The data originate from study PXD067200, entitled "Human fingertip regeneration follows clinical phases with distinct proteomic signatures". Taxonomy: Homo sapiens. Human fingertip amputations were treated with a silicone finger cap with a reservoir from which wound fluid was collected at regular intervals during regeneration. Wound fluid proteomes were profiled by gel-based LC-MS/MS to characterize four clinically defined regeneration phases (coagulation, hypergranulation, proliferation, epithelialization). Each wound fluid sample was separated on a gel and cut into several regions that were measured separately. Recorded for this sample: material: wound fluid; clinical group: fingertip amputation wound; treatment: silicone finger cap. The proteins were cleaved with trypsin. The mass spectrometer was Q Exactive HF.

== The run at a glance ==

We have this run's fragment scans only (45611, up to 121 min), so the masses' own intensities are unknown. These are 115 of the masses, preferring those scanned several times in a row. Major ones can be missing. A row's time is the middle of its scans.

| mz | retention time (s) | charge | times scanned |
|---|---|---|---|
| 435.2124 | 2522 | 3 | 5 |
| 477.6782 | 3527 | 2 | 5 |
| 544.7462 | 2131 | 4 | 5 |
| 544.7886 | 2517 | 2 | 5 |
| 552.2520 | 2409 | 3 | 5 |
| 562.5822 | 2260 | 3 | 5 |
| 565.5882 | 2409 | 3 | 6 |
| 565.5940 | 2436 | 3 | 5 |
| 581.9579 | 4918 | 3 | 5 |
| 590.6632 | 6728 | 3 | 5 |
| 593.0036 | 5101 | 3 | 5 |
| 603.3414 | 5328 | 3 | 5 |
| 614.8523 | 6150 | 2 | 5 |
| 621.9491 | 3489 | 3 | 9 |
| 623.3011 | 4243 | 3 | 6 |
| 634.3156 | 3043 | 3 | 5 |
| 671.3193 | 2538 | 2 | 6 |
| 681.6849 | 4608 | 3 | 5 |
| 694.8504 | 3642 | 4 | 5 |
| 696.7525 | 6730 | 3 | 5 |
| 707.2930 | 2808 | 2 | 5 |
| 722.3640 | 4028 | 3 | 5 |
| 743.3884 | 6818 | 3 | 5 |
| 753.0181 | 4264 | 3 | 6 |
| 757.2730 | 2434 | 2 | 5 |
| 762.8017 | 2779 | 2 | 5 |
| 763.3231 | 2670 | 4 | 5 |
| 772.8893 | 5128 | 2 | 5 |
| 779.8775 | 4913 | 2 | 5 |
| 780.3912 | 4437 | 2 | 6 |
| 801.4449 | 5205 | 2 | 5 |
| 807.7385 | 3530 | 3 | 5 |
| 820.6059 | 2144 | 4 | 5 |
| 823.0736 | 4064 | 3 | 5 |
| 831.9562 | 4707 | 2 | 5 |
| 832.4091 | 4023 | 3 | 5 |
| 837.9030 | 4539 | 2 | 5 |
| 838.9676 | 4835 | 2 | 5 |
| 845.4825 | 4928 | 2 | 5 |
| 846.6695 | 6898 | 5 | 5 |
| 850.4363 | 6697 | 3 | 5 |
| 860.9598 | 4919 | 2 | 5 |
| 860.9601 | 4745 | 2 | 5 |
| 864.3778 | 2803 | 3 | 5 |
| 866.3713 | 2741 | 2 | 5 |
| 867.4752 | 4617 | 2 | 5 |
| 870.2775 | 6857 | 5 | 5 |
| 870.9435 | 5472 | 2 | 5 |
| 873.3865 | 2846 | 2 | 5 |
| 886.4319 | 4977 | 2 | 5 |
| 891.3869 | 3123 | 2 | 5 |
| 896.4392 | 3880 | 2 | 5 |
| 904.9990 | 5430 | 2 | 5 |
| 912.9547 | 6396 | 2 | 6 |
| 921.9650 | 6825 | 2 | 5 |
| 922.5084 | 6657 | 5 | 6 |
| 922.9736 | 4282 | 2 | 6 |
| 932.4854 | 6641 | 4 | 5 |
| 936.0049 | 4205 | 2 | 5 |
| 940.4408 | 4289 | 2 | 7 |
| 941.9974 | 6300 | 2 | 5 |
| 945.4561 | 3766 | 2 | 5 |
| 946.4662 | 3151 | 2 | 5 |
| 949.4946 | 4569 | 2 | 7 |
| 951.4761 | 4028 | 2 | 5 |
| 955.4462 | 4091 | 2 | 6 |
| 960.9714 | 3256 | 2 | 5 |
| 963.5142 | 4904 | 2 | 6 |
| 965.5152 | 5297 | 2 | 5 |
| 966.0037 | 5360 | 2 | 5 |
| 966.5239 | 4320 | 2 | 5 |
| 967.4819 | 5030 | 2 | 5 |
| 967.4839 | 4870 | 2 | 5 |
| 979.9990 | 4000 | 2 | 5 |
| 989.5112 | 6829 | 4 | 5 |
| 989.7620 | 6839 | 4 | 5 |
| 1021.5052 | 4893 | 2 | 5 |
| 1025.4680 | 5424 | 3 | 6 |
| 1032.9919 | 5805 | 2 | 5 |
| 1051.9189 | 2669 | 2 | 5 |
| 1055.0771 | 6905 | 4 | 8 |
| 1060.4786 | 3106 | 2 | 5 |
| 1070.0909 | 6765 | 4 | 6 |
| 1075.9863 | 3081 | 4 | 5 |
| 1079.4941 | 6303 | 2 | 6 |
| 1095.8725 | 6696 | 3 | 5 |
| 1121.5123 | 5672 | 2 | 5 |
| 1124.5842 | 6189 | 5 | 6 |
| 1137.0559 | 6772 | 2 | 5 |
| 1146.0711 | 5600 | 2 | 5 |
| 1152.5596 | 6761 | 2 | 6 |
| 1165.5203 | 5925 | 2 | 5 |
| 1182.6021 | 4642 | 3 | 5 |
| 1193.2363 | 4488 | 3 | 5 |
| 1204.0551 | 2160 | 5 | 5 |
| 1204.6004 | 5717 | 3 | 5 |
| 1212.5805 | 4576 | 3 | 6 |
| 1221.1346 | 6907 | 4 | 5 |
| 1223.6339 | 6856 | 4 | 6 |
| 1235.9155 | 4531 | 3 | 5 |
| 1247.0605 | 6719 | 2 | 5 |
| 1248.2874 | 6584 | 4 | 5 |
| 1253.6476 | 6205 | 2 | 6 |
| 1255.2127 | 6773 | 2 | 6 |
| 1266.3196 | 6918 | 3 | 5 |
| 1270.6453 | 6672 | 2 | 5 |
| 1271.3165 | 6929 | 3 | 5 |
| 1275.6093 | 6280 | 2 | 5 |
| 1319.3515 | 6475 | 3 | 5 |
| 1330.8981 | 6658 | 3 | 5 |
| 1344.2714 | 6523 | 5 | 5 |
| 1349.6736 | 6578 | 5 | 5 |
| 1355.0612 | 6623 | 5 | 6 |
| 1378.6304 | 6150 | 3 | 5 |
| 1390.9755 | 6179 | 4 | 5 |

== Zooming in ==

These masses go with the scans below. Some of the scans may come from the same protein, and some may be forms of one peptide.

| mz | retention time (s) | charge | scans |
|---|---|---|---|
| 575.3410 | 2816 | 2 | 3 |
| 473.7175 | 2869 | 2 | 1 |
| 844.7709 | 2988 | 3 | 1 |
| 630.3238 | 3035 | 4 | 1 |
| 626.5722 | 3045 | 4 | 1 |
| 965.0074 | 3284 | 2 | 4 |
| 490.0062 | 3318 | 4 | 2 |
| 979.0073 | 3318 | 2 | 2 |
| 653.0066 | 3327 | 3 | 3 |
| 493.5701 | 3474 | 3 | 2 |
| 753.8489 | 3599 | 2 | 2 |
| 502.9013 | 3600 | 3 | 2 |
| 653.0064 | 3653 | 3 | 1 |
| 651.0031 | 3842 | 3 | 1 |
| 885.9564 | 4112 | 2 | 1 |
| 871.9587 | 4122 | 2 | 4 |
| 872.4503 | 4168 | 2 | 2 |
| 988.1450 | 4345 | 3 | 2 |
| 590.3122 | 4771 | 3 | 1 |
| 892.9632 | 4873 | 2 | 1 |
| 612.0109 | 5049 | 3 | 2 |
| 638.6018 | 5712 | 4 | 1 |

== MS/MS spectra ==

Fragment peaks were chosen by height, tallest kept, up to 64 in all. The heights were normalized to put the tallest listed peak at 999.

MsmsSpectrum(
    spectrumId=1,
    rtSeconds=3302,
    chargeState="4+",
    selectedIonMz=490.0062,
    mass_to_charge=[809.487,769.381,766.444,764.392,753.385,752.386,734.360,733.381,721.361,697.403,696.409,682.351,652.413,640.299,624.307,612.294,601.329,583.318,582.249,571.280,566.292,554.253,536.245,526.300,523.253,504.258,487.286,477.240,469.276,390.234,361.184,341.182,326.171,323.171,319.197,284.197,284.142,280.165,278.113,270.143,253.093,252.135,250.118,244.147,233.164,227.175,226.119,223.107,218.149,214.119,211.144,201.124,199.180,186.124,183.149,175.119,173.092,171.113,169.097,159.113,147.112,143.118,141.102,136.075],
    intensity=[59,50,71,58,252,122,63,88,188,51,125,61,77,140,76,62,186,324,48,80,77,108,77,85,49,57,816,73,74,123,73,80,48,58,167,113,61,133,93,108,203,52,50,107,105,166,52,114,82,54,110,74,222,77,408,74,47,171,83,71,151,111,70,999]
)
Call: HDTSLKPIS(fo)VSYNPATAK (0.70); or HDTSLKPISVS(fo)YNPATAK (0.10); or other (0.20)
Too few site-determining ions to place the modification firmly.
Protein: Carbonic anhydrase 1 (CA1, P00915), if the peptide is right
Ion assignments (top candidate):
  147.112 y1
  218.149 y2
  319.197 y3
  390.234 y4
  487.286 y5
  244.147 y5 2+
  601.329 y6
  764.392 y7
  253.093 b2
  554.253 b5
  682.351 b6
  504.258 b9 2+
  201.124 y2-NH3
  469.276 y5-H2O
  583.318 y6-H2O
  536.245 b5-H2O
  141.102 PA-CO internal
  169.097 PA internal
  173.092 AT internal
  183.149 PI-CO internal
  211.144 PI internal
  250.118 YN-CO internal
  252.135 PAT-H2O internal
  270.143 PAT internal
  278.113 YN internal
  326.171 PIS(fo) internal
  341.182 PATA internal
  136.075 imm Y

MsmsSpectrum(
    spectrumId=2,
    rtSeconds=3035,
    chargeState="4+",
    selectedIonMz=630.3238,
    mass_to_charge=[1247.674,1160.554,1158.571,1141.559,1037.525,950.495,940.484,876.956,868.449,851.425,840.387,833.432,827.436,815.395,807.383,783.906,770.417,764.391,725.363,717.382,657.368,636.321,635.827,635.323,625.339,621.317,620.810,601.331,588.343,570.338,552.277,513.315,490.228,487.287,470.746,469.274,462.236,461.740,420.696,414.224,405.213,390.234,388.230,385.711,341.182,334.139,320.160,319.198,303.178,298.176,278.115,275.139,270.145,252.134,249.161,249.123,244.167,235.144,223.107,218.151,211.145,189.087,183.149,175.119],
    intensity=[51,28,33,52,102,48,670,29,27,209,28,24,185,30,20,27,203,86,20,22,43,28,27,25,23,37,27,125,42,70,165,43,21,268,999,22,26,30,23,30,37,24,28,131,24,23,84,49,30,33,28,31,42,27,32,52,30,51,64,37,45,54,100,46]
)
Call: TSETKHDTSLK(carb)PISVSYNPATAK (0.40); or TSETK(carb)HDTSLKPISVSYNPATAK (0.35); or (carb)-TSETKHDTSLKPISVSYNPATAK (0.05); or other (0.20)
Too few site-determining ions to place the modification firmly.
Protein: Carbonic anhydrase 1 (CA1, P00915)
Ion assignments (top candidate):
  218.151 y2
  319.198 y3
  390.234 y4
  487.287 y5
  601.331 y6
  764.391 y7
  851.425 y8
  950.495 y9
  1037.525 y10
  1247.674 y12
  189.087 b2
  636.321 b11 2+
  469.274 y5-H2O
  235.144 y5-H2O 2+
  252.134 PAT-H2O internal
  270.145 PAT internal
  298.176 PIS internal
  341.182 PATA internal

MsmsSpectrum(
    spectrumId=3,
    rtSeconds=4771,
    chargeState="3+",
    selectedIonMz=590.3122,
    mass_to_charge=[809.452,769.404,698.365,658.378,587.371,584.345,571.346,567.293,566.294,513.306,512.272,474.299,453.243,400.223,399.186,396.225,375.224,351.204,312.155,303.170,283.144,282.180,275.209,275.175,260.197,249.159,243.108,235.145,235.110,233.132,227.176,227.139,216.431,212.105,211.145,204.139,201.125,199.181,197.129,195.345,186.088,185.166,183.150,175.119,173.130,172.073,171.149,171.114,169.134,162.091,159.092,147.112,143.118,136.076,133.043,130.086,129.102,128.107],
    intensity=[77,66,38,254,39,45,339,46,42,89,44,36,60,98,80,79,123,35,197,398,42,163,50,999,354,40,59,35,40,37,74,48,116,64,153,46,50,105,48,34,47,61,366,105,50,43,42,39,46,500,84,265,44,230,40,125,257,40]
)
Call: (+26)-LYPIANGNNQSPVDIK (0.85); or other (0.15)
Protein: Carbonic anhydrase 1 (CA1, P00915)
Ion assignments:
  147.112 y1
  260.197 y2
  375.224 y3
  571.346 y5
  658.378 y6
  303.170 b2
  400.223 b3
  513.306 b4
  584.345 b5
  129.102 y1-H2O
  130.086 y1-NH3
  769.404 y7-NH3
  275.175 a2
  169.134 PV-CO internal
  172.073 NG internal
  183.150 PI-CO internal
  186.088 AN internal
  197.129 PV internal
  211.145 PI internal
  243.108 NQ internal
  282.180 PIA internal
  312.155 PVD internal
  396.225 PIAN internal
  399.186 SPVD internal
  453.243 PIANG internal
  567.293 PIANGN internal
  136.076 imm Y

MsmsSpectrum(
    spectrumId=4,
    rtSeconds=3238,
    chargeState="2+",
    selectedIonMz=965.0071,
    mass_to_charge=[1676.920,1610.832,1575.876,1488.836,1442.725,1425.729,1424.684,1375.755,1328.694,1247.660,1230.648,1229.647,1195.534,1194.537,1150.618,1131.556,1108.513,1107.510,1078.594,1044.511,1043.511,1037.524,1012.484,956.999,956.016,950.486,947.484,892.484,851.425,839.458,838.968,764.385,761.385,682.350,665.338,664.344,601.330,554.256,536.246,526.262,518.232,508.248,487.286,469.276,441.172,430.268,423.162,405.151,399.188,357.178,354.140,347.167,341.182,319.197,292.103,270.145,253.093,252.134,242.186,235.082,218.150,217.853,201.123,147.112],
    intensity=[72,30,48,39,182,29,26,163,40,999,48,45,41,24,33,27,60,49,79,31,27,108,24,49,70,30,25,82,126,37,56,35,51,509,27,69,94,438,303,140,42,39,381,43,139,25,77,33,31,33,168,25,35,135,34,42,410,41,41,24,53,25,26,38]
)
Call: HDTSLKPISVSYNPATAK (0.99)
Protein: Carbonic anhydrase 1 (CA1, P00915)
Ion assignments:
  147.112 y1
  218.150 y2
  319.197 y3
  487.286 y5
  601.330 y6
  764.385 y7
  851.425 y8
  950.486 y9
  1037.524 y10
  1150.618 y11
  1247.660 y12
  1375.755 y13
  1488.836 y14
  1575.876 y15
  1676.920 y16
  838.968 y16 2+
  253.093 b2
  354.140 b3
  441.172 b4
  554.256 b5
  682.350 b6
  892.484 b8
  1078.594 b10
  1328.694 b12
  1442.725 b13
  1610.832 b15
  201.123 y2-NH3
  469.276 y5-H2O
  1229.647 y12-H2O
  1230.648 y12-NH3
  235.082 b2-H2O
  423.162 b4-H2O
  536.246 b5-H2O
  664.344 b6-H2O
  761.385 b7-H2O
  526.262 a5
  242.186 LK internal
  252.134 PAT-H2O internal
  270.145 PAT internal
  341.182 PATA internal
  430.268 TSLK internal

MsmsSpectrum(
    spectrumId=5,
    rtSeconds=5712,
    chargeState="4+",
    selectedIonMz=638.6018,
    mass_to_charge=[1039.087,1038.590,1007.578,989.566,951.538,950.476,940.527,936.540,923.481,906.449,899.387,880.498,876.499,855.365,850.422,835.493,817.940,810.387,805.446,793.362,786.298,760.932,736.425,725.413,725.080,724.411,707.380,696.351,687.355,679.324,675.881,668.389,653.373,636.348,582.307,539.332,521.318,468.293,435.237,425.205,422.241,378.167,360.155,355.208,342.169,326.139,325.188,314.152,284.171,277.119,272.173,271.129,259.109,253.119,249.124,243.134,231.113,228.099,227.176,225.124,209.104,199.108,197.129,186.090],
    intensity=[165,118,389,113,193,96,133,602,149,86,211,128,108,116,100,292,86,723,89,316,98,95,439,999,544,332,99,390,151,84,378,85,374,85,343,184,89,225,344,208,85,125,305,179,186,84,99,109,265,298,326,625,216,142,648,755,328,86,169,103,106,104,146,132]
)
Call: EFTPPVQAAYQK(ac)VVAGVANALAHK (0.25); or other (0.75)
Protein: Hemoglobin subunit beta (HBB, P68871) (or a close relative), if the peptide is right
Ion assignments:
  284.171 y2
  355.208 y3
  468.293 y4
  539.332 y5
  653.373 y6
  724.411 y7
  880.498 y9
  951.538 y10
  1039.087 y20 2+
  725.413 y21 3+
  277.119 b2
  378.167 b3
  636.348 y6-NH3
  707.380 y7-NH3
  259.109 b2-H2O
  360.155 b3-H2O
  249.124 a2
  325.188 PVQ internal
  422.241 PPVQ internal

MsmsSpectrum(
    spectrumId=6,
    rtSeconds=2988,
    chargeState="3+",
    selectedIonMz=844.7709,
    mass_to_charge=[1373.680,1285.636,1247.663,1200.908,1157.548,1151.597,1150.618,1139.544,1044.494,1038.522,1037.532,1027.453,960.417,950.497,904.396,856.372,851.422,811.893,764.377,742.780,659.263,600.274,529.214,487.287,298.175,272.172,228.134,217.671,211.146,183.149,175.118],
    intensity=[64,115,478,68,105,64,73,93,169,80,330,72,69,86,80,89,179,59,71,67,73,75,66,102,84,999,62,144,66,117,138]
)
Call: (cam)-TSETKHDTSLKPISVSYNPATAK (0.20); or TSETKH(cam)DTSLKPISVSYNPATAK (0.05); or TSETK(cam)HDTSLKPISVSYNPATAK (0.05); or other (0.70)
Too few site-determining ions to place the modification firmly.
Protein: Carbonic anhydrase 1 (CA1, P00915), if the peptide is right
Ion assignments (top candidate):
  487.287 y5
  851.422 y8
  950.497 y9
  1037.532 y10
  1150.618 y11
  1247.663 y12
  856.372 b7
  1157.548 b10
  1285.636 b11
  1027.453 b9-NH3
  1139.544 b10-H2O
  298.175 PIS internal

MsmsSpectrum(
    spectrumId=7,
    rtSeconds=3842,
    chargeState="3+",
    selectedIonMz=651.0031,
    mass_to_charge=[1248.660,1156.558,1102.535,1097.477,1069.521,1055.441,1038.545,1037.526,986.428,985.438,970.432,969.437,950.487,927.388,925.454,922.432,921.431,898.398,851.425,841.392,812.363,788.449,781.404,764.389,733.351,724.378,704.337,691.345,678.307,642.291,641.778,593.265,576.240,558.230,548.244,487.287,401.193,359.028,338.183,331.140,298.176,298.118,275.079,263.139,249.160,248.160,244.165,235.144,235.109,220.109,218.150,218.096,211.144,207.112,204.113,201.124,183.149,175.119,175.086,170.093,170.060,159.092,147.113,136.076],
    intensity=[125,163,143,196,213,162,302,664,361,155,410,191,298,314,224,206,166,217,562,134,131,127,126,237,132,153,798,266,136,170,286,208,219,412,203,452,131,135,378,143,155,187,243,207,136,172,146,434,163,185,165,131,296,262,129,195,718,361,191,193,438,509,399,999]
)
Compared with scan 4, the neutral mass is about 21.99 Da heavier. Recurring here: scan 4's y1, y2, y5, y7, y8, y9 and y10. Moved by the same mass: scan 4's b2 to 275.079, b5 to 576.240, b6 to 704.337.
Call: HDTSLKPISVSYNPATAK, carrying a sodium ion in place of a proton (+21.982 Da) at an undetermined site (0.90)
Protein: Carbonic anhydrase 1 (CA1, P00915)
Ion assignments:
  147.113 y1
  218.150 y2
  487.287 y5
  764.389 y7
  851.425 y8
  950.487 y9
  1037.526 y10
  788.449 y15 2+
  275.079 b2
  576.240 b5
  704.337 b6
  401.193 b7 2+
  201.124 y2-NH3
  235.144 y5-H2O 2+
  558.230 b5-H2O
  548.244 a5
  298.176 PIS internal
  136.076 imm Y

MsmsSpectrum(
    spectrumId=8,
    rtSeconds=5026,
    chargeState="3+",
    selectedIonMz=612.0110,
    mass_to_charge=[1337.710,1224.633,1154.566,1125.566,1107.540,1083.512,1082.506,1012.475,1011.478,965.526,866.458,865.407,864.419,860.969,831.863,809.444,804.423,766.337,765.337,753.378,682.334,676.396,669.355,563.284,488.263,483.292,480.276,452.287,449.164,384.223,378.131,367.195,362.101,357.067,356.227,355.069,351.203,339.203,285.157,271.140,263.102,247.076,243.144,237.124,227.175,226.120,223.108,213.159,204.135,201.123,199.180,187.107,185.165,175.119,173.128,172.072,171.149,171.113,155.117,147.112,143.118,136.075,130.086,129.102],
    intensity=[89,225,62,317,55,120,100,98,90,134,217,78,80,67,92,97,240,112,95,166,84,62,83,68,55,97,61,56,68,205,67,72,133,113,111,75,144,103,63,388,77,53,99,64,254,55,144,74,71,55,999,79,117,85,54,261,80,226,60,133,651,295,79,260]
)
Call: LLGNVLVC(cam)VLAH(cam)HFGK (0.85); or LLGNVLVC(cam)VLAHH(cam)FGK (0.05)
Too few site-determining ions to place the modification firmly.
Protein: Hemoglobin subunit beta (HBB, P68871) (or a close relative)
Ion assignments (top candidate):
  147.112 y1
  204.135 y2
  351.203 y3
  488.263 y4
  682.334 y5
  753.378 y6
  866.458 y7
  965.526 y8
  1125.566 y9
  563.284 y9 2+
  1224.633 y10
  1337.710 y11
  669.355 y11 2+
  804.423 y14 2+
  860.969 y15 2+
  227.175 b2
  129.102 y1-H2O
  130.086 y1-NH3
  187.107 y2-NH3
  480.276 b5-NH3
  199.180 a2
  271.140 GNV internal
  285.157 LGN internal
  384.223 LGNV internal

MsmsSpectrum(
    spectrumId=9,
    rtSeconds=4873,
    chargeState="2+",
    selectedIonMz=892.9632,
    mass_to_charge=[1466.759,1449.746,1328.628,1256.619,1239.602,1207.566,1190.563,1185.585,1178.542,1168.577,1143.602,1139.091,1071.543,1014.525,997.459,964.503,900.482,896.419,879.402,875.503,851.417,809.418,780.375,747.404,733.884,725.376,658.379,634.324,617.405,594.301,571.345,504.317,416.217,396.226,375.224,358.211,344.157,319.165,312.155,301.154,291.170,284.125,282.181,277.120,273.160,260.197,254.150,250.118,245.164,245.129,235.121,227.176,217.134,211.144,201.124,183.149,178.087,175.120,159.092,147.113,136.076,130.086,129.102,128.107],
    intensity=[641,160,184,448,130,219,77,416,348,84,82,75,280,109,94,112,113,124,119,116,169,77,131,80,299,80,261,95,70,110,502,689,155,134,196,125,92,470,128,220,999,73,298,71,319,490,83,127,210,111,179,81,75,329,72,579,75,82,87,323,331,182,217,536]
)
Compared with scan 3, this peptide measures about 16.00 Da heavier. Shared peaks include that scan's y1, y2, y3, y5 and y6. Shifted by that mass: scan 3's b2 to 319.165, b3 to 416.217.
Call: (ac)-LYPIANGNNQSPVDIK (0.75); or other (0.25)
Protein: Carbonic anhydrase 1 (CA1, P00915), if the peptide is right
Ion assignments:
  147.113 y1
  260.197 y2
  375.224 y3
  571.345 y5
  658.379 y6
  900.482 y8
  1014.525 y9
  1071.543 y10
  1185.585 y11
  1256.619 y12
  1466.759 y14
  733.884 y14 2+
  319.165 b2
  416.217 b3
  129.102 y1-H2O
  130.086 y1-NH3
  1239.602 y12-NH3
  725.376 y14-NH3 2+
  301.154 b2-H2O
  128.107 a1
  291.170 a2
  183.149 PI-CO internal
  211.144 PI internal
  282.181 PIA internal
  312.155 PVD internal
  396.226 PIAN internal
  136.076 imm Y

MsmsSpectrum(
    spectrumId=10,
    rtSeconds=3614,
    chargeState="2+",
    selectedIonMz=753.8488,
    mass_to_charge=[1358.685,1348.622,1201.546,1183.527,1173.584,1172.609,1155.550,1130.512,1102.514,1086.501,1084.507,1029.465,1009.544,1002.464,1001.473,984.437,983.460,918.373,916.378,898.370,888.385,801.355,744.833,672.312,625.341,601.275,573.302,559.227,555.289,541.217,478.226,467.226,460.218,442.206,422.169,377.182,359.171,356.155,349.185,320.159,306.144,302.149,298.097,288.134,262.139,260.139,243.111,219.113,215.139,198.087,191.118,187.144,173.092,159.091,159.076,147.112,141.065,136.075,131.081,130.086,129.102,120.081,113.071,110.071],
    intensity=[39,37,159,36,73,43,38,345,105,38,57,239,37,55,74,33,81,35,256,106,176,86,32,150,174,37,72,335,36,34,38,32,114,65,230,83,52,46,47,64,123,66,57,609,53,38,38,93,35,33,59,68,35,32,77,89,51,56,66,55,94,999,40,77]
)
Call: GTFATLS(fo)ELHC(cam)DK (0.90)
Protein: Hemoglobin subunit beta (HBB, P68871) (or a close relative)
Ion assignments:
  147.112 y1
  262.139 y2
  422.169 y3
  559.227 y4
  672.312 y5
  801.355 y6
  916.378 y7
  1029.465 y8
  1130.512 y9
  1201.546 y10
  601.275 y10 2+
  1348.622 y11
  159.076 b2
  306.144 b3
  377.182 b4
  478.226 b5
  129.102 y1-H2O
  130.086 y1-NH3
  541.217 y4-H2O
  898.370 y7-H2O
  1183.527 y10-H2O
  141.065 b2-H2O
  288.134 b3-H2O
  359.171 b4-H2O
  460.218 b5-H2O
  573.302 b6-H2O
  131.081 a2
  349.185 a4
  173.092 AT internal
  187.144 TL-CO internal
  191.118 FA-CO internal
  215.139 TL internal
  219.113 FA internal
  298.097 HC(cam) internal
  302.149 TFA-H2O internal
  320.159 TFA internal
  110.071 imm H
  120.081 imm F

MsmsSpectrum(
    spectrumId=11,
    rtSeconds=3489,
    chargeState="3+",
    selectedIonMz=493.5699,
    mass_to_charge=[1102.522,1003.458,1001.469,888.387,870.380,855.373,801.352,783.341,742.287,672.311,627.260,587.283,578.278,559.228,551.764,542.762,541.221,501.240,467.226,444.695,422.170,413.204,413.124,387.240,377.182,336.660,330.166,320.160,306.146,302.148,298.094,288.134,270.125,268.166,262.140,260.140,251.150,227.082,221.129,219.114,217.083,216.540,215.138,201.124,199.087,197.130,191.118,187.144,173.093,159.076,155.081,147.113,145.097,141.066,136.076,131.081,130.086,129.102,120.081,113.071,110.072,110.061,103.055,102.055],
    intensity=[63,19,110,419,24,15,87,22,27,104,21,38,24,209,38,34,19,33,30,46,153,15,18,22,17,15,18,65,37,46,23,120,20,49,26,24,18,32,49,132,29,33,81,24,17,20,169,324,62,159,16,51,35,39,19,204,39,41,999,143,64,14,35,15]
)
Relative to scan 10, the neutral mass is about 28.00 Da lighter. Shared peaks include that scan's b3, b4, y1, y2, y3, y4, y5 and y6. Moved by the same mass, divided by the ion's charge: scan 10's y7 to 888.387, y8 to 1001.469, y9 to 1102.522, y10 2+ to 587.283.
Call: GTFATLSELHC(cam)DK (0.99)
Protein: Hemoglobin subunit beta (HBB, P68871) (or a close relative)
Ion assignments:
  147.113 y1
  262.140 y2
  422.170 y3
  559.228 y4
  672.311 y5
  336.660 y5 2+
  801.352 y6
  888.387 y7
  444.695 y7 2+
  1001.469 y8
  501.240 y8 2+
  1102.522 y9
  551.764 y9 2+
  587.283 y10 2+
  159.076 b2
  306.146 b3
  377.182 b4
  129.102 y1-H2O
  130.086 y1-NH3
  541.221 y4-H2O
  783.341 y6-H2O
  870.380 y7-H2O
  542.762 y9-H2O 2+
  578.278 y10-H2O 2+
  141.066 b2-H2O
  288.134 b3-H2O
  131.081 a2
  145.097 AT-CO internal
  155.081 AT-H2O internal
  173.093 AT internal
  187.144 TL-CO internal
  191.118 FA-CO internal
  197.130 TL-H2O internal
  201.124 LS internal
  215.138 TL internal
  217.083 SE internal
  219.114 FA internal
  251.150 LH internal
  298.094 HC(cam) internal
  302.148 TFA-H2O internal
  320.160 TFA internal
  330.166 LSE internal
  413.124 HC(cam)D internal
  467.226 SELH internal
  102.055 imm E
  110.072 imm H
  120.081 imm F

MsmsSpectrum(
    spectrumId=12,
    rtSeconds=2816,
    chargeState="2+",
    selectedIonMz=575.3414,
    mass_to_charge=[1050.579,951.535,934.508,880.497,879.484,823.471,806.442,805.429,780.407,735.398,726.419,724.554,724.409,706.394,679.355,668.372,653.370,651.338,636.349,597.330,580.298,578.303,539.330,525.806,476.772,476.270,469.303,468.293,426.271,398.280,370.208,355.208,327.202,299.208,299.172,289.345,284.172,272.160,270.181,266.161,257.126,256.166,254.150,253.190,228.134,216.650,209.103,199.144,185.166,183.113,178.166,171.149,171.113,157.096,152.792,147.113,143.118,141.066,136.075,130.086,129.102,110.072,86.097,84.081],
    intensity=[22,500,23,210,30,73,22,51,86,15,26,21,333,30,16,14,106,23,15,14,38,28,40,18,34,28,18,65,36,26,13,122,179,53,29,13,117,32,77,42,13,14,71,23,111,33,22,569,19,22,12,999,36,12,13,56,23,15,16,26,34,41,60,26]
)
Call: VVAGVANALAHK (0.99)
Protein: Hemoglobin subunit beta (HBB, P68871) (or a close relative)
Ion assignments:
  147.113 y1
  284.172 y2
  355.208 y3
  468.293 y4
  539.330 y5
  653.370 y6
  724.409 y7
  823.471 y8
  880.497 y9
  951.535 y10
  476.270 y10 2+
  525.806 y11 2+
  199.144 b2
  270.181 b3
  327.202 b4
  426.271 b5
  129.102 y1-H2O
  130.086 y1-NH3
  266.161 y2-H2O
  636.349 y6-NH3
  934.508 y10-NH3
  171.149 a2
  299.208 a4
  143.118 VA-CO internal
  157.096 GV internal
  171.113 VA internal
  209.103 AH internal
  228.134 VAG internal
  256.166 ALA internal
  257.126 ANA internal
  299.172 NAL internal
  370.208 ANAL internal
  84.081 imm K-NH3
  86.097 imm L/I
  110.072 imm H

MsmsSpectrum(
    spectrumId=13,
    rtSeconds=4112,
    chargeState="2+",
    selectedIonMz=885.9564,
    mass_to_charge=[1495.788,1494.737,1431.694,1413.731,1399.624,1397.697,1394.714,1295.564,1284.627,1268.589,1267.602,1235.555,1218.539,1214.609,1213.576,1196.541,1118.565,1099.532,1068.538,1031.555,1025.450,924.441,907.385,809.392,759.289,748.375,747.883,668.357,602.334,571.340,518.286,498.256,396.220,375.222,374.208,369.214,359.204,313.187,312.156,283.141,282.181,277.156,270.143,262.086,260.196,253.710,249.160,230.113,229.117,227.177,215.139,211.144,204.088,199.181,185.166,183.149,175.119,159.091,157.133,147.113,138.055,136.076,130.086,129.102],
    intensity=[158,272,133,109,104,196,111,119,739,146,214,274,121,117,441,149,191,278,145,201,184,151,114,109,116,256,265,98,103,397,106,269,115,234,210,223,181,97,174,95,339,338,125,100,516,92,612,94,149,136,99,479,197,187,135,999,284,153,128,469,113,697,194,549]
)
Compared with scan 3, the neutral mass is about 1.98 Da heavier. Recurring here: scan 3's y1, y2, y3 and y5.
Call: LYPIANGNNQS(fo)PVDIK (0.90)
Protein: Carbonic anhydrase 1 (CA1, P00915)
Ion assignments:
  147.113 y1
  260.196 y2
  375.222 y3
  571.340 y5
  1099.532 y10
  1213.576 y11
  1284.627 y12
  1397.697 y13
  1494.737 y14
  747.883 y14 2+
  277.156 b2
  374.208 b3
  129.102 y1-H2O
  130.086 y1-NH3
  668.357 y6-H2O
  1196.541 y11-NH3
  1267.602 y12-NH3
  249.160 a2
  183.149 PI-CO internal
  211.144 PI internal
  229.117 DI internal
  282.181 PIA internal
  312.156 S(fo)PV internal
  396.220 PIAN internal
  136.076 imm Y

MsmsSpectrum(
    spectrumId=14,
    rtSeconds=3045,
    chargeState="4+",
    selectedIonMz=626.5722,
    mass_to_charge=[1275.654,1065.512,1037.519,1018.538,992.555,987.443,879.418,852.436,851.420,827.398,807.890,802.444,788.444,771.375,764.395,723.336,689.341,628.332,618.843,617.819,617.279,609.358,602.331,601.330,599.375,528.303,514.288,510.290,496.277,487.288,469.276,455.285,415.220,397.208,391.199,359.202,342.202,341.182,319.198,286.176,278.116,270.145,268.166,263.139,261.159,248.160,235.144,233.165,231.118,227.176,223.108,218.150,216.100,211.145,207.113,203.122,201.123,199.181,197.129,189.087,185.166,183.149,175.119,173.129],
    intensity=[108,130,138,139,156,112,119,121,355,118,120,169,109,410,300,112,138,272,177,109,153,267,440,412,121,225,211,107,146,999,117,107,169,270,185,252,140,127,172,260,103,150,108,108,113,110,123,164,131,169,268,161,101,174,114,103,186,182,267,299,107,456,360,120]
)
Compared with scan 4, this peptide measures about 574.26 Da heavier. Shared peaks include scan 4's y2, y3, y5, y6, y7 and y8.
Call: TSETKHDTSLKPIS(fo)VSYNPATAK (0.65); or TSETKHDTSLKPISVS(fo)YNPATAK (0.10); or other (0.25)
Too few site-determining ions to place the modification firmly.
Protein: Carbonic anhydrase 1 (CA1, P00915), if the peptide is right
Ion assignments (top candidate):
  218.150 y2
  319.198 y3
  487.288 y5
  601.330 y6
  764.395 y7
  851.420 y8
  1065.512 y10
  1275.654 y12
  802.444 y15 2+
  189.087 b2
  987.443 b9
  201.123 y2-NH3
  469.276 y5-H2O
  235.144 y5-H2O 2+
  270.145 PAT internal
  341.182 PATA internal
  415.220 IS(fo)VS internal

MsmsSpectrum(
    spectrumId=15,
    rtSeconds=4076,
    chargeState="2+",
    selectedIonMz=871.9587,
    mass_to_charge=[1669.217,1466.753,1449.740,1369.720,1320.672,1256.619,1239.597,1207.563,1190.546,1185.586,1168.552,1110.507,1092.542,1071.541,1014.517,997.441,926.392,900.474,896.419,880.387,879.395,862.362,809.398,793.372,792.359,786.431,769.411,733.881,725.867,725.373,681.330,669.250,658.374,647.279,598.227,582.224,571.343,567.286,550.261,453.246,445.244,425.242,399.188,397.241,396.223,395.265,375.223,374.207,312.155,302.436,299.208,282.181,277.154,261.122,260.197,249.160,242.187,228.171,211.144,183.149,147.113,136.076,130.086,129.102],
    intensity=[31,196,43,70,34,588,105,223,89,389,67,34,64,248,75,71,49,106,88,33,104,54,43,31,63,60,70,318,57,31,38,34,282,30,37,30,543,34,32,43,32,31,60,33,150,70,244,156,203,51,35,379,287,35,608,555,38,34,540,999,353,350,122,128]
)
Against scan 3, the neutral mass is about 26.01 Da lighter. The peaks in common include scan 3's y1, y2, y3, y5 and y6. Shifted by that mass: scan 3's b2 to 277.154, b3 to 374.207.
Call: LYPIANGNNQSPVDIK (0.99)
Protein: Carbonic anhydrase 1 (CA1, P00915)
Ion assignments:
  147.113 y1
  260.197 y2
  375.223 y3
  571.343 y5
  658.374 y6
  786.431 y7
  900.474 y8
  1014.517 y9
  1071.541 y10
  1185.586 y11
  1256.619 y12
  1466.753 y14
  733.881 y14 2+
  277.154 b2
  374.207 b3
  129.102 y1-H2O
  130.086 y1-NH3
  242.187 y2-H2O
  769.411 y7-NH3
  1168.552 y11-NH3
  1239.597 y12-NH3
  1449.740 y14-NH3
  725.373 y14-NH3 2+
  249.160 a2
  183.149 PI-CO internal
  211.144 PI internal
  261.122 YP internal
  282.181 PIA internal
  312.155 PVD internal
  396.223 PIAN internal
  399.188 SPVD internal
  445.244 YPIA internal
  453.246 PIANG internal
  567.286 PIANGN internal
  136.076 imm Y

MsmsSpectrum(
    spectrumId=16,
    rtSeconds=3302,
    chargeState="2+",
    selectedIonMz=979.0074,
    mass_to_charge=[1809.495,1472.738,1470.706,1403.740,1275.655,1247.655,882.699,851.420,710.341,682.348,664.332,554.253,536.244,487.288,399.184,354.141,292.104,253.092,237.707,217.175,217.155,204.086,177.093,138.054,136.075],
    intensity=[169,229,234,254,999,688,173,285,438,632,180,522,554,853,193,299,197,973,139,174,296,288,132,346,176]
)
Call: HDTSLKPIS(fo)VSYNPATAK (0.35); or other (0.65)
Protein: Carbonic anhydrase 1 (CA1, P00915), if the peptide is right
Ion assignments:
  487.288 y5
  851.420 y8
  1275.655 y12
  1403.740 y13
  253.092 b2
  354.141 b3
  554.253 b5
  682.348 b6
  1470.706 b13
  536.244 b5-H2O
  664.332 b6-H2O
  136.075 imm Y

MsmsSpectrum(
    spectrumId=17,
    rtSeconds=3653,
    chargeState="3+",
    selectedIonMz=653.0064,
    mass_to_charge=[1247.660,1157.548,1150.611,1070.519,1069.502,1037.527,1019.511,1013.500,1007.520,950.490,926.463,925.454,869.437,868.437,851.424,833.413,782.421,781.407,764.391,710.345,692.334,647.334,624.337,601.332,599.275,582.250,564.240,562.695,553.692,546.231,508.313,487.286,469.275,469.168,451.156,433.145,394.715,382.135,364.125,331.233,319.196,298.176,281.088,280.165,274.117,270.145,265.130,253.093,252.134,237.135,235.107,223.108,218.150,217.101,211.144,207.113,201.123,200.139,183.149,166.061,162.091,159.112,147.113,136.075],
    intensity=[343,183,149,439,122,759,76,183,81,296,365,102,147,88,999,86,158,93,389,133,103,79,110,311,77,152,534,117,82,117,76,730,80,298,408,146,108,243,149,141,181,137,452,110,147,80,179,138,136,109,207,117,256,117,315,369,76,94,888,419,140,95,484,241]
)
Compared with scan 4, this peptide measures about 28.00 Da heavier. Recurring here: that scan's y5, y6, y7, y8, y9, y10, y11 and y12. Shifted by that mass: that scan's b2 to 281.088, b3 to 382.135, b4 to 469.168, b5 to 582.250, b6 to 710.345.
Call: (fo)-HDTSLKPISVSYNPATAK (0.90)
Protein: Carbonic anhydrase 1 (CA1, P00915)
Ion assignments:
  147.113 y1
  218.150 y2
  319.196 y3
  487.286 y5
  601.332 y6
  764.391 y7
  851.424 y8
  950.490 y9
  1037.527 y10
  1150.611 y11
  1247.660 y12
  624.337 y12 2+
  166.061 b1
  281.088 b2
  382.135 b3
  469.168 b4
  582.250 b5
  710.345 b6
  1007.520 b9
  200.139 y2-H2O
  201.123 y2-NH3
  469.275 y5-H2O
  833.413 y8-H2O
  1019.511 y10-H2O
  364.125 b3-H2O
  451.156 b4-H2O
  564.240 b5-H2O
  692.334 b6-H2O
  253.093 a2
  647.334 precursor-NH3 3+
  183.149 PI-CO internal
  211.144 PI internal
  252.134 PAT-H2O internal
  270.145 PAT internal
  280.165 PIS-H2O internal
  298.176 PIS internal
  136.075 imm Y

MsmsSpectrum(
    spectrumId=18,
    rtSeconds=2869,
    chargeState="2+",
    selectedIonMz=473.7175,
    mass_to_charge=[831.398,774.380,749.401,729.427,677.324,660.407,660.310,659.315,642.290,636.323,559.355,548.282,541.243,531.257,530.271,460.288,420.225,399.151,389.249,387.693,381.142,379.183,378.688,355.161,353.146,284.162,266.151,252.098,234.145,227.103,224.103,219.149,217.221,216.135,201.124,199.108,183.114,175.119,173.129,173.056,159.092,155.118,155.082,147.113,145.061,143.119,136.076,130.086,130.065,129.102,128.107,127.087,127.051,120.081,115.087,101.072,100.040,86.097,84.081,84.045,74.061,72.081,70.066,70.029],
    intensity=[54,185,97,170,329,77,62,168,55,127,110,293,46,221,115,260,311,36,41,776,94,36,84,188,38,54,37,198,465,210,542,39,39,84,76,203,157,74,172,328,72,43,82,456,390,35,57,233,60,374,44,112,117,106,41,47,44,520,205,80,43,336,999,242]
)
Call: N(deam)GPEQWSK (0.99)
Protein: Carbonic anhydrase 1 (CA1, P00915)
Ion assignments:
  147.113 y1
  234.145 y2
  420.225 y3
  548.282 y4
  677.324 y5
  774.380 y6
  387.693 y6 2+
  831.398 y7
  173.056 b2
  399.151 b4
  129.102 y1-H2O
  130.086 y1-NH3
  216.135 y2-H2O
  530.271 y4-H2O
  531.257 y4-NH3
  659.315 y5-H2O
  378.688 y6-H2O 2+
  379.183 y6-NH3 2+
  252.098 b3-H2O
  381.142 b4-H2O
  145.061 a2
  127.087 GP-CO internal
  155.082 GP internal
  199.108 PE-CO internal
  227.103 PE internal
  355.161 PEQ internal
  541.243 PEQW internal
  70.066 imm P
  84.045 imm E-H2O
  84.081 imm K-NH3
  101.072 imm Q
  159.092 imm W

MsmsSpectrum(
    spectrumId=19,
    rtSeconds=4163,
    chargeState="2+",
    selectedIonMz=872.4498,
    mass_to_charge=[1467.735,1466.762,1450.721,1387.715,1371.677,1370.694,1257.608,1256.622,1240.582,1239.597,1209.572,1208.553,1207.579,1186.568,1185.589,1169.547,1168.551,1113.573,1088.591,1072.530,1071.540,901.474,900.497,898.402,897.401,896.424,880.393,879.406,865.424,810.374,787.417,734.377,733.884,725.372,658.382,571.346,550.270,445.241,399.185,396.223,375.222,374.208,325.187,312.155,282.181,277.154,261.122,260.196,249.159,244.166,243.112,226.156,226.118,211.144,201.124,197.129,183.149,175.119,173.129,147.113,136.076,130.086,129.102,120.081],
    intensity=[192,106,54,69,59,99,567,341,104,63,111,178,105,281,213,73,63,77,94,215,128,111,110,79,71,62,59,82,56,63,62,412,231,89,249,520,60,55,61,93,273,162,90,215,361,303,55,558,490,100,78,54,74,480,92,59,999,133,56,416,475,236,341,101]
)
Relative to scan 15, this peptide measures about 0.98 Da heavier. The peaks in common include that scan's b2, b3, y1, y2, y3, y5 and y6. Shifted by that mass: scan 15's y7 to 787.417, y8 to 901.474, y10 to 1072.530, y11 to 1186.568, y12 to 1257.608.
Call: LYPIANGNNQ(deam)SPVDIK (0.75); or LYPIANGNN(deam)QSPVDIK (0.10); or LYPIAN(deam)GNNQSPVDIK (0.05)
Too few site-determining ions to place the modification firmly.
Protein: Carbonic anhydrase 1 (CA1, P00915)
Ion assignments (top candidate):
  147.113 y1
  260.196 y2
  375.222 y3
  571.346 y5
  658.382 y6
  787.417 y7
  901.474 y8
  1072.530 y10
  1186.568 y11
  1257.608 y12
  1370.694 y13
  1467.735 y14
  734.377 y14 2+
  277.154 b2
  374.208 b3
  129.102 y1-H2O
  130.086 y1-NH3
  1168.551 y11-H2O
  1169.547 y11-NH3
  1239.597 y12-H2O
  1240.582 y12-NH3
  1450.721 y14-NH3
  725.372 y14-H2O 2+
  249.159 a2
  183.149 PI-CO internal
  197.129 PV internal
  211.144 PI internal
  261.122 YP internal
  282.181 PIA internal
  312.155 PVD internal
  396.223 PIAN internal
  399.185 SPVD internal
  136.076 imm Y

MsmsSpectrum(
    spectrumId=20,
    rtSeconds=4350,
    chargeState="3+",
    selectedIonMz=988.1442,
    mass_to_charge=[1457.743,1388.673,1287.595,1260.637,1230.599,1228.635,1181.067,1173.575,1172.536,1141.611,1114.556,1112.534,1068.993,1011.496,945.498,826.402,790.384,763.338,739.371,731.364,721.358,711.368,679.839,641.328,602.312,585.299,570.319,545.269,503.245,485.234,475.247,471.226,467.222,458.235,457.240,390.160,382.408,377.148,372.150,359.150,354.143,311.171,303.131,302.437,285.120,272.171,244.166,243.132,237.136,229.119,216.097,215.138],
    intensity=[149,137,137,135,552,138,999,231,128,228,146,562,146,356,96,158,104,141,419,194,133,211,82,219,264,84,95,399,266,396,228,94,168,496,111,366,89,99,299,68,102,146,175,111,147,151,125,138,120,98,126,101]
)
Call: no confident match

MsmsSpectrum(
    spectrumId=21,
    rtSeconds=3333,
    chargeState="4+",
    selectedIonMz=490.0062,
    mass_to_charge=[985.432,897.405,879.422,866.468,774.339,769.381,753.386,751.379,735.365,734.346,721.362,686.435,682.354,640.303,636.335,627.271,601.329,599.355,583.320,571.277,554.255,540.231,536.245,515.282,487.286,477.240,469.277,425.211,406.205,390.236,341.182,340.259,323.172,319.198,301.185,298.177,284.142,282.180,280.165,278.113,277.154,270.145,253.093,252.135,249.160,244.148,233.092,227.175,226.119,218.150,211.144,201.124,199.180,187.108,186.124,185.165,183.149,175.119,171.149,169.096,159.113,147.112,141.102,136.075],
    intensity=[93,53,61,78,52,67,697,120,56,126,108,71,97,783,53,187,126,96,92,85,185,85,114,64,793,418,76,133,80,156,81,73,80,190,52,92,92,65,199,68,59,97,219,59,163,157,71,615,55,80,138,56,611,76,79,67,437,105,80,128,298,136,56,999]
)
The same neutral mass as scan 17, at another charge, but 5 min earlier. A modification may sit on another residue here, which would move the fragments between the two sites. Recurring here: scan 17's y1, y2, y3, y5 and y6.
Call: HDTSLKPISVS(fo)YNPATAK (0.80); or HDTSLKPIS(fo)VSYNPATAK (0.05)
Too few site-determining ions to place the modification firmly.
Protein: Carbonic anhydrase 1 (CA1, P00915)
Ion assignments (top candidate):
  147.112 y1
  218.150 y2
  319.198 y3
  390.236 y4
  487.286 y5
  244.148 y5 2+
  601.329 y6
  879.422 y8
  253.093 b2
  554.255 b5
  682.354 b6
  201.124 y2-NH3
  301.185 y3-H2O
  187.108 y4-NH3 2+
  469.277 y5-H2O
  583.320 y6-H2O
  536.245 b5-H2O
  252.135 PAT-H2O internal
  270.145 PAT internal
  280.165 PIS-H2O internal
  298.177 PIS internal
  341.182 PATA internal
  136.075 imm Y

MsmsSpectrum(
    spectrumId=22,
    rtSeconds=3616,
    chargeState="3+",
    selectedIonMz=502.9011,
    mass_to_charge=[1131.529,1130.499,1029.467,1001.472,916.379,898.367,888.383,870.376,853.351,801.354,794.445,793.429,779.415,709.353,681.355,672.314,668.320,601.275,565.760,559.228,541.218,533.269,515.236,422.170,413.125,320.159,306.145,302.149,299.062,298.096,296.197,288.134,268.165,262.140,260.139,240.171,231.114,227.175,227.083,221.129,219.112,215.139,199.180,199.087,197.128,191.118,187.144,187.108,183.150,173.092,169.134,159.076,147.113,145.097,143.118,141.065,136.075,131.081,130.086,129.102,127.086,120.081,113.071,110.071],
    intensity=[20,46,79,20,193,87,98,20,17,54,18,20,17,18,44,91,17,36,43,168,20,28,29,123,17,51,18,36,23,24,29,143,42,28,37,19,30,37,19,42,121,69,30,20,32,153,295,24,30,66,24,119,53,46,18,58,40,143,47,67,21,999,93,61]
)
Same neutral mass as scan 10, at another charge and at about the same time. Recurring here: that scan's y2, y3, y4, y5, y6, y7, y8 and y10 2+.
Call: GTFATLS(fo)ELHC(cam)DK (0.85); or other (0.15)
Protein: Hemoglobin subunit beta (HBB, P68871) (or a close relative)
Ion assignments:
  147.113 y1
  262.140 y2
  422.170 y3
  559.228 y4
  672.314 y5
  801.354 y6
  916.379 y7
  1029.467 y8
  515.236 y8 2+
  565.760 y9 2+
  601.275 y10 2+
  159.076 b2
  306.145 b3
  129.102 y1-H2O
  130.086 y1-NH3
  541.218 y4-H2O
  898.367 y7-H2O
  141.065 b2-H2O
  288.134 b3-H2O
  131.081 a2
  145.097 AT-CO internal
  173.092 AT internal
  187.144 TL-CO internal
  191.118 FA-CO internal
  197.128 TL-H2O internal
  215.139 TL internal
  219.112 FA internal
  298.096 HC(cam) internal
  302.149 TFA-H2O internal
  320.159 TFA internal
  413.125 HC(cam)D internal
  110.071 imm H
  120.081 imm F

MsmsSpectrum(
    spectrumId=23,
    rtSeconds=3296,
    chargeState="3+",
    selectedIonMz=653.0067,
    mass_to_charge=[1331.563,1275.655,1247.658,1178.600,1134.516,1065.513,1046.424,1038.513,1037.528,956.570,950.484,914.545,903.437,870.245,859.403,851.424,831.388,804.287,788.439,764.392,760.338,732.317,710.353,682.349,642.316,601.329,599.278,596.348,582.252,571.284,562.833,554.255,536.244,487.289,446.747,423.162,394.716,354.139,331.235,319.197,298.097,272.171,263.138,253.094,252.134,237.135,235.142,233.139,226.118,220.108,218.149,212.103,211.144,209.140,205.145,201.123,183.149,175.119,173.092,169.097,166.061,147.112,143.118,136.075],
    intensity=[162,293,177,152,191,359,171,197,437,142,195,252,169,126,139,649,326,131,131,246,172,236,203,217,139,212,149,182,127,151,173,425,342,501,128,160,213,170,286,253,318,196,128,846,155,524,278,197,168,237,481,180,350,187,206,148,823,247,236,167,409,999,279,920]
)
Same precursor as scan 17, but 6 min earlier. A modification may sit on another residue here, which would move the fragments between the two sites. Recurring here: that scan's y1, y2, y3, y5, y6, y7, y8 and y9.
Call: HDTSLKPIS(fo)VSYNPATAK (0.90)
Protein: Carbonic anhydrase 1 (CA1, P00915)
Ion assignments:
  147.112 y1
  218.149 y2
  319.197 y3
  487.289 y5
  601.329 y6
  764.392 y7
  851.424 y8
  950.484 y9
  1065.513 y10
  1178.600 y11
  1275.655 y12
  253.094 b2
  354.139 b3
  554.255 b5
  682.349 b6
  446.747 b8 2+
  201.123 y2-NH3
  235.142 y5-H2O 2+
  423.162 b4-H2O
  536.244 b5-H2O
  169.097 PA internal
  173.092 AT internal
  183.149 PI-CO internal
  211.144 PI internal
  212.103 NP internal
  136.075 imm Y

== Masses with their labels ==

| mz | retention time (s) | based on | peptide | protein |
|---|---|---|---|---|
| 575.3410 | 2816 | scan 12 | VVAGVANALAHK | HBB (or a close relative) |
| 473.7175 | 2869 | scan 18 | N(deam)GPEQWSK | CA1 |
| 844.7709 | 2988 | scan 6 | (cam)-TSETKHDTSLKPISVSYNPATAK (only a guess) | CA1, if the peptide is right |
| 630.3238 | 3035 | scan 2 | TSETKHDTSLK(carb)PISVSYNPATAK (site uncertain) | CA1 |
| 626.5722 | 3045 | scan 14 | TSETKHDTSLKPIS(fo)VSYNPATAK (uncertain) | CA1, if the peptide is right |
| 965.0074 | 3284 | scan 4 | HDTSLKPISVSYNPATAK | CA1 |
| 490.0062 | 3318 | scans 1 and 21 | HDTSLKPISVS(fo)YNPATAK (site uncertain) | CA1 |
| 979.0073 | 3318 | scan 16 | HDTSLKPIS(fo)VSYNPATAK (only a guess) | CA1, if the peptide is right |
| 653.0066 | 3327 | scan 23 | HDTSLKPIS(fo)VSYNPATAK | CA1 |
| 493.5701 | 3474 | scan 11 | GTFATLSELHC(cam)DK | HBB (or a close relative) |
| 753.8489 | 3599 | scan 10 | GTFATLS(fo)ELHC(cam)DK | HBB (or a close relative) |
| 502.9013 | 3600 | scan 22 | GTFATLS(fo)ELHC(cam)DK | HBB (or a close relative) |
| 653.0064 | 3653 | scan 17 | (fo)-HDTSLKPISVSYNPATAK | CA1 |
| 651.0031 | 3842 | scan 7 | HDTSLKPISVSYNPATAK with a sodium ion in place of a proton (+21.982 Da); the site is not settled | CA1 |
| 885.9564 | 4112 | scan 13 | LYPIANGNNQS(fo)PVDIK | CA1 |
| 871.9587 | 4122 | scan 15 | LYPIANGNNQSPVDIK | CA1 |
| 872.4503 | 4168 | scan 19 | LYPIANGNNQ(deam)SPVDIK (site uncertain) | CA1 |
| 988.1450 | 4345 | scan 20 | unknown | - |
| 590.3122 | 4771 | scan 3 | (+26)-LYPIANGNNQSPVDIK | CA1 |
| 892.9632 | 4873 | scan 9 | (ac)-LYPIANGNNQSPVDIK (uncertain) | CA1, if the peptide is right |
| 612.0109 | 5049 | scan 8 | LLGNVLVC(cam)VLAH(cam)HFGK (site uncertain) | HBB (or a close relative) |
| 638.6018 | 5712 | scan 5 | EFTPPVQAAYQK(ac)VVAGVANALAHK (only a guess) | HBB (or a close relative), if the peptide is right |

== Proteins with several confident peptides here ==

- Scans 2, 3, 4, 7, 13, 15, 17, 18, 19, 21 and 23: 4 peptides of Carbonic anhydrase 1 (CA1, P00915). These scans cover residues 12-58 of its 261 residues. Scans 1, 6, 9, 14 and 16 may belong here too.
- Scans 8, 10, 11, 12 and 22: 3 peptides of Hemoglobin subunit beta (HBB, P68871). These scans cover residues 84-96, 106-121 and 134-145 of its 147 residues. 1 of the peptides could also come from a close relative. Scan 5 may belong here too.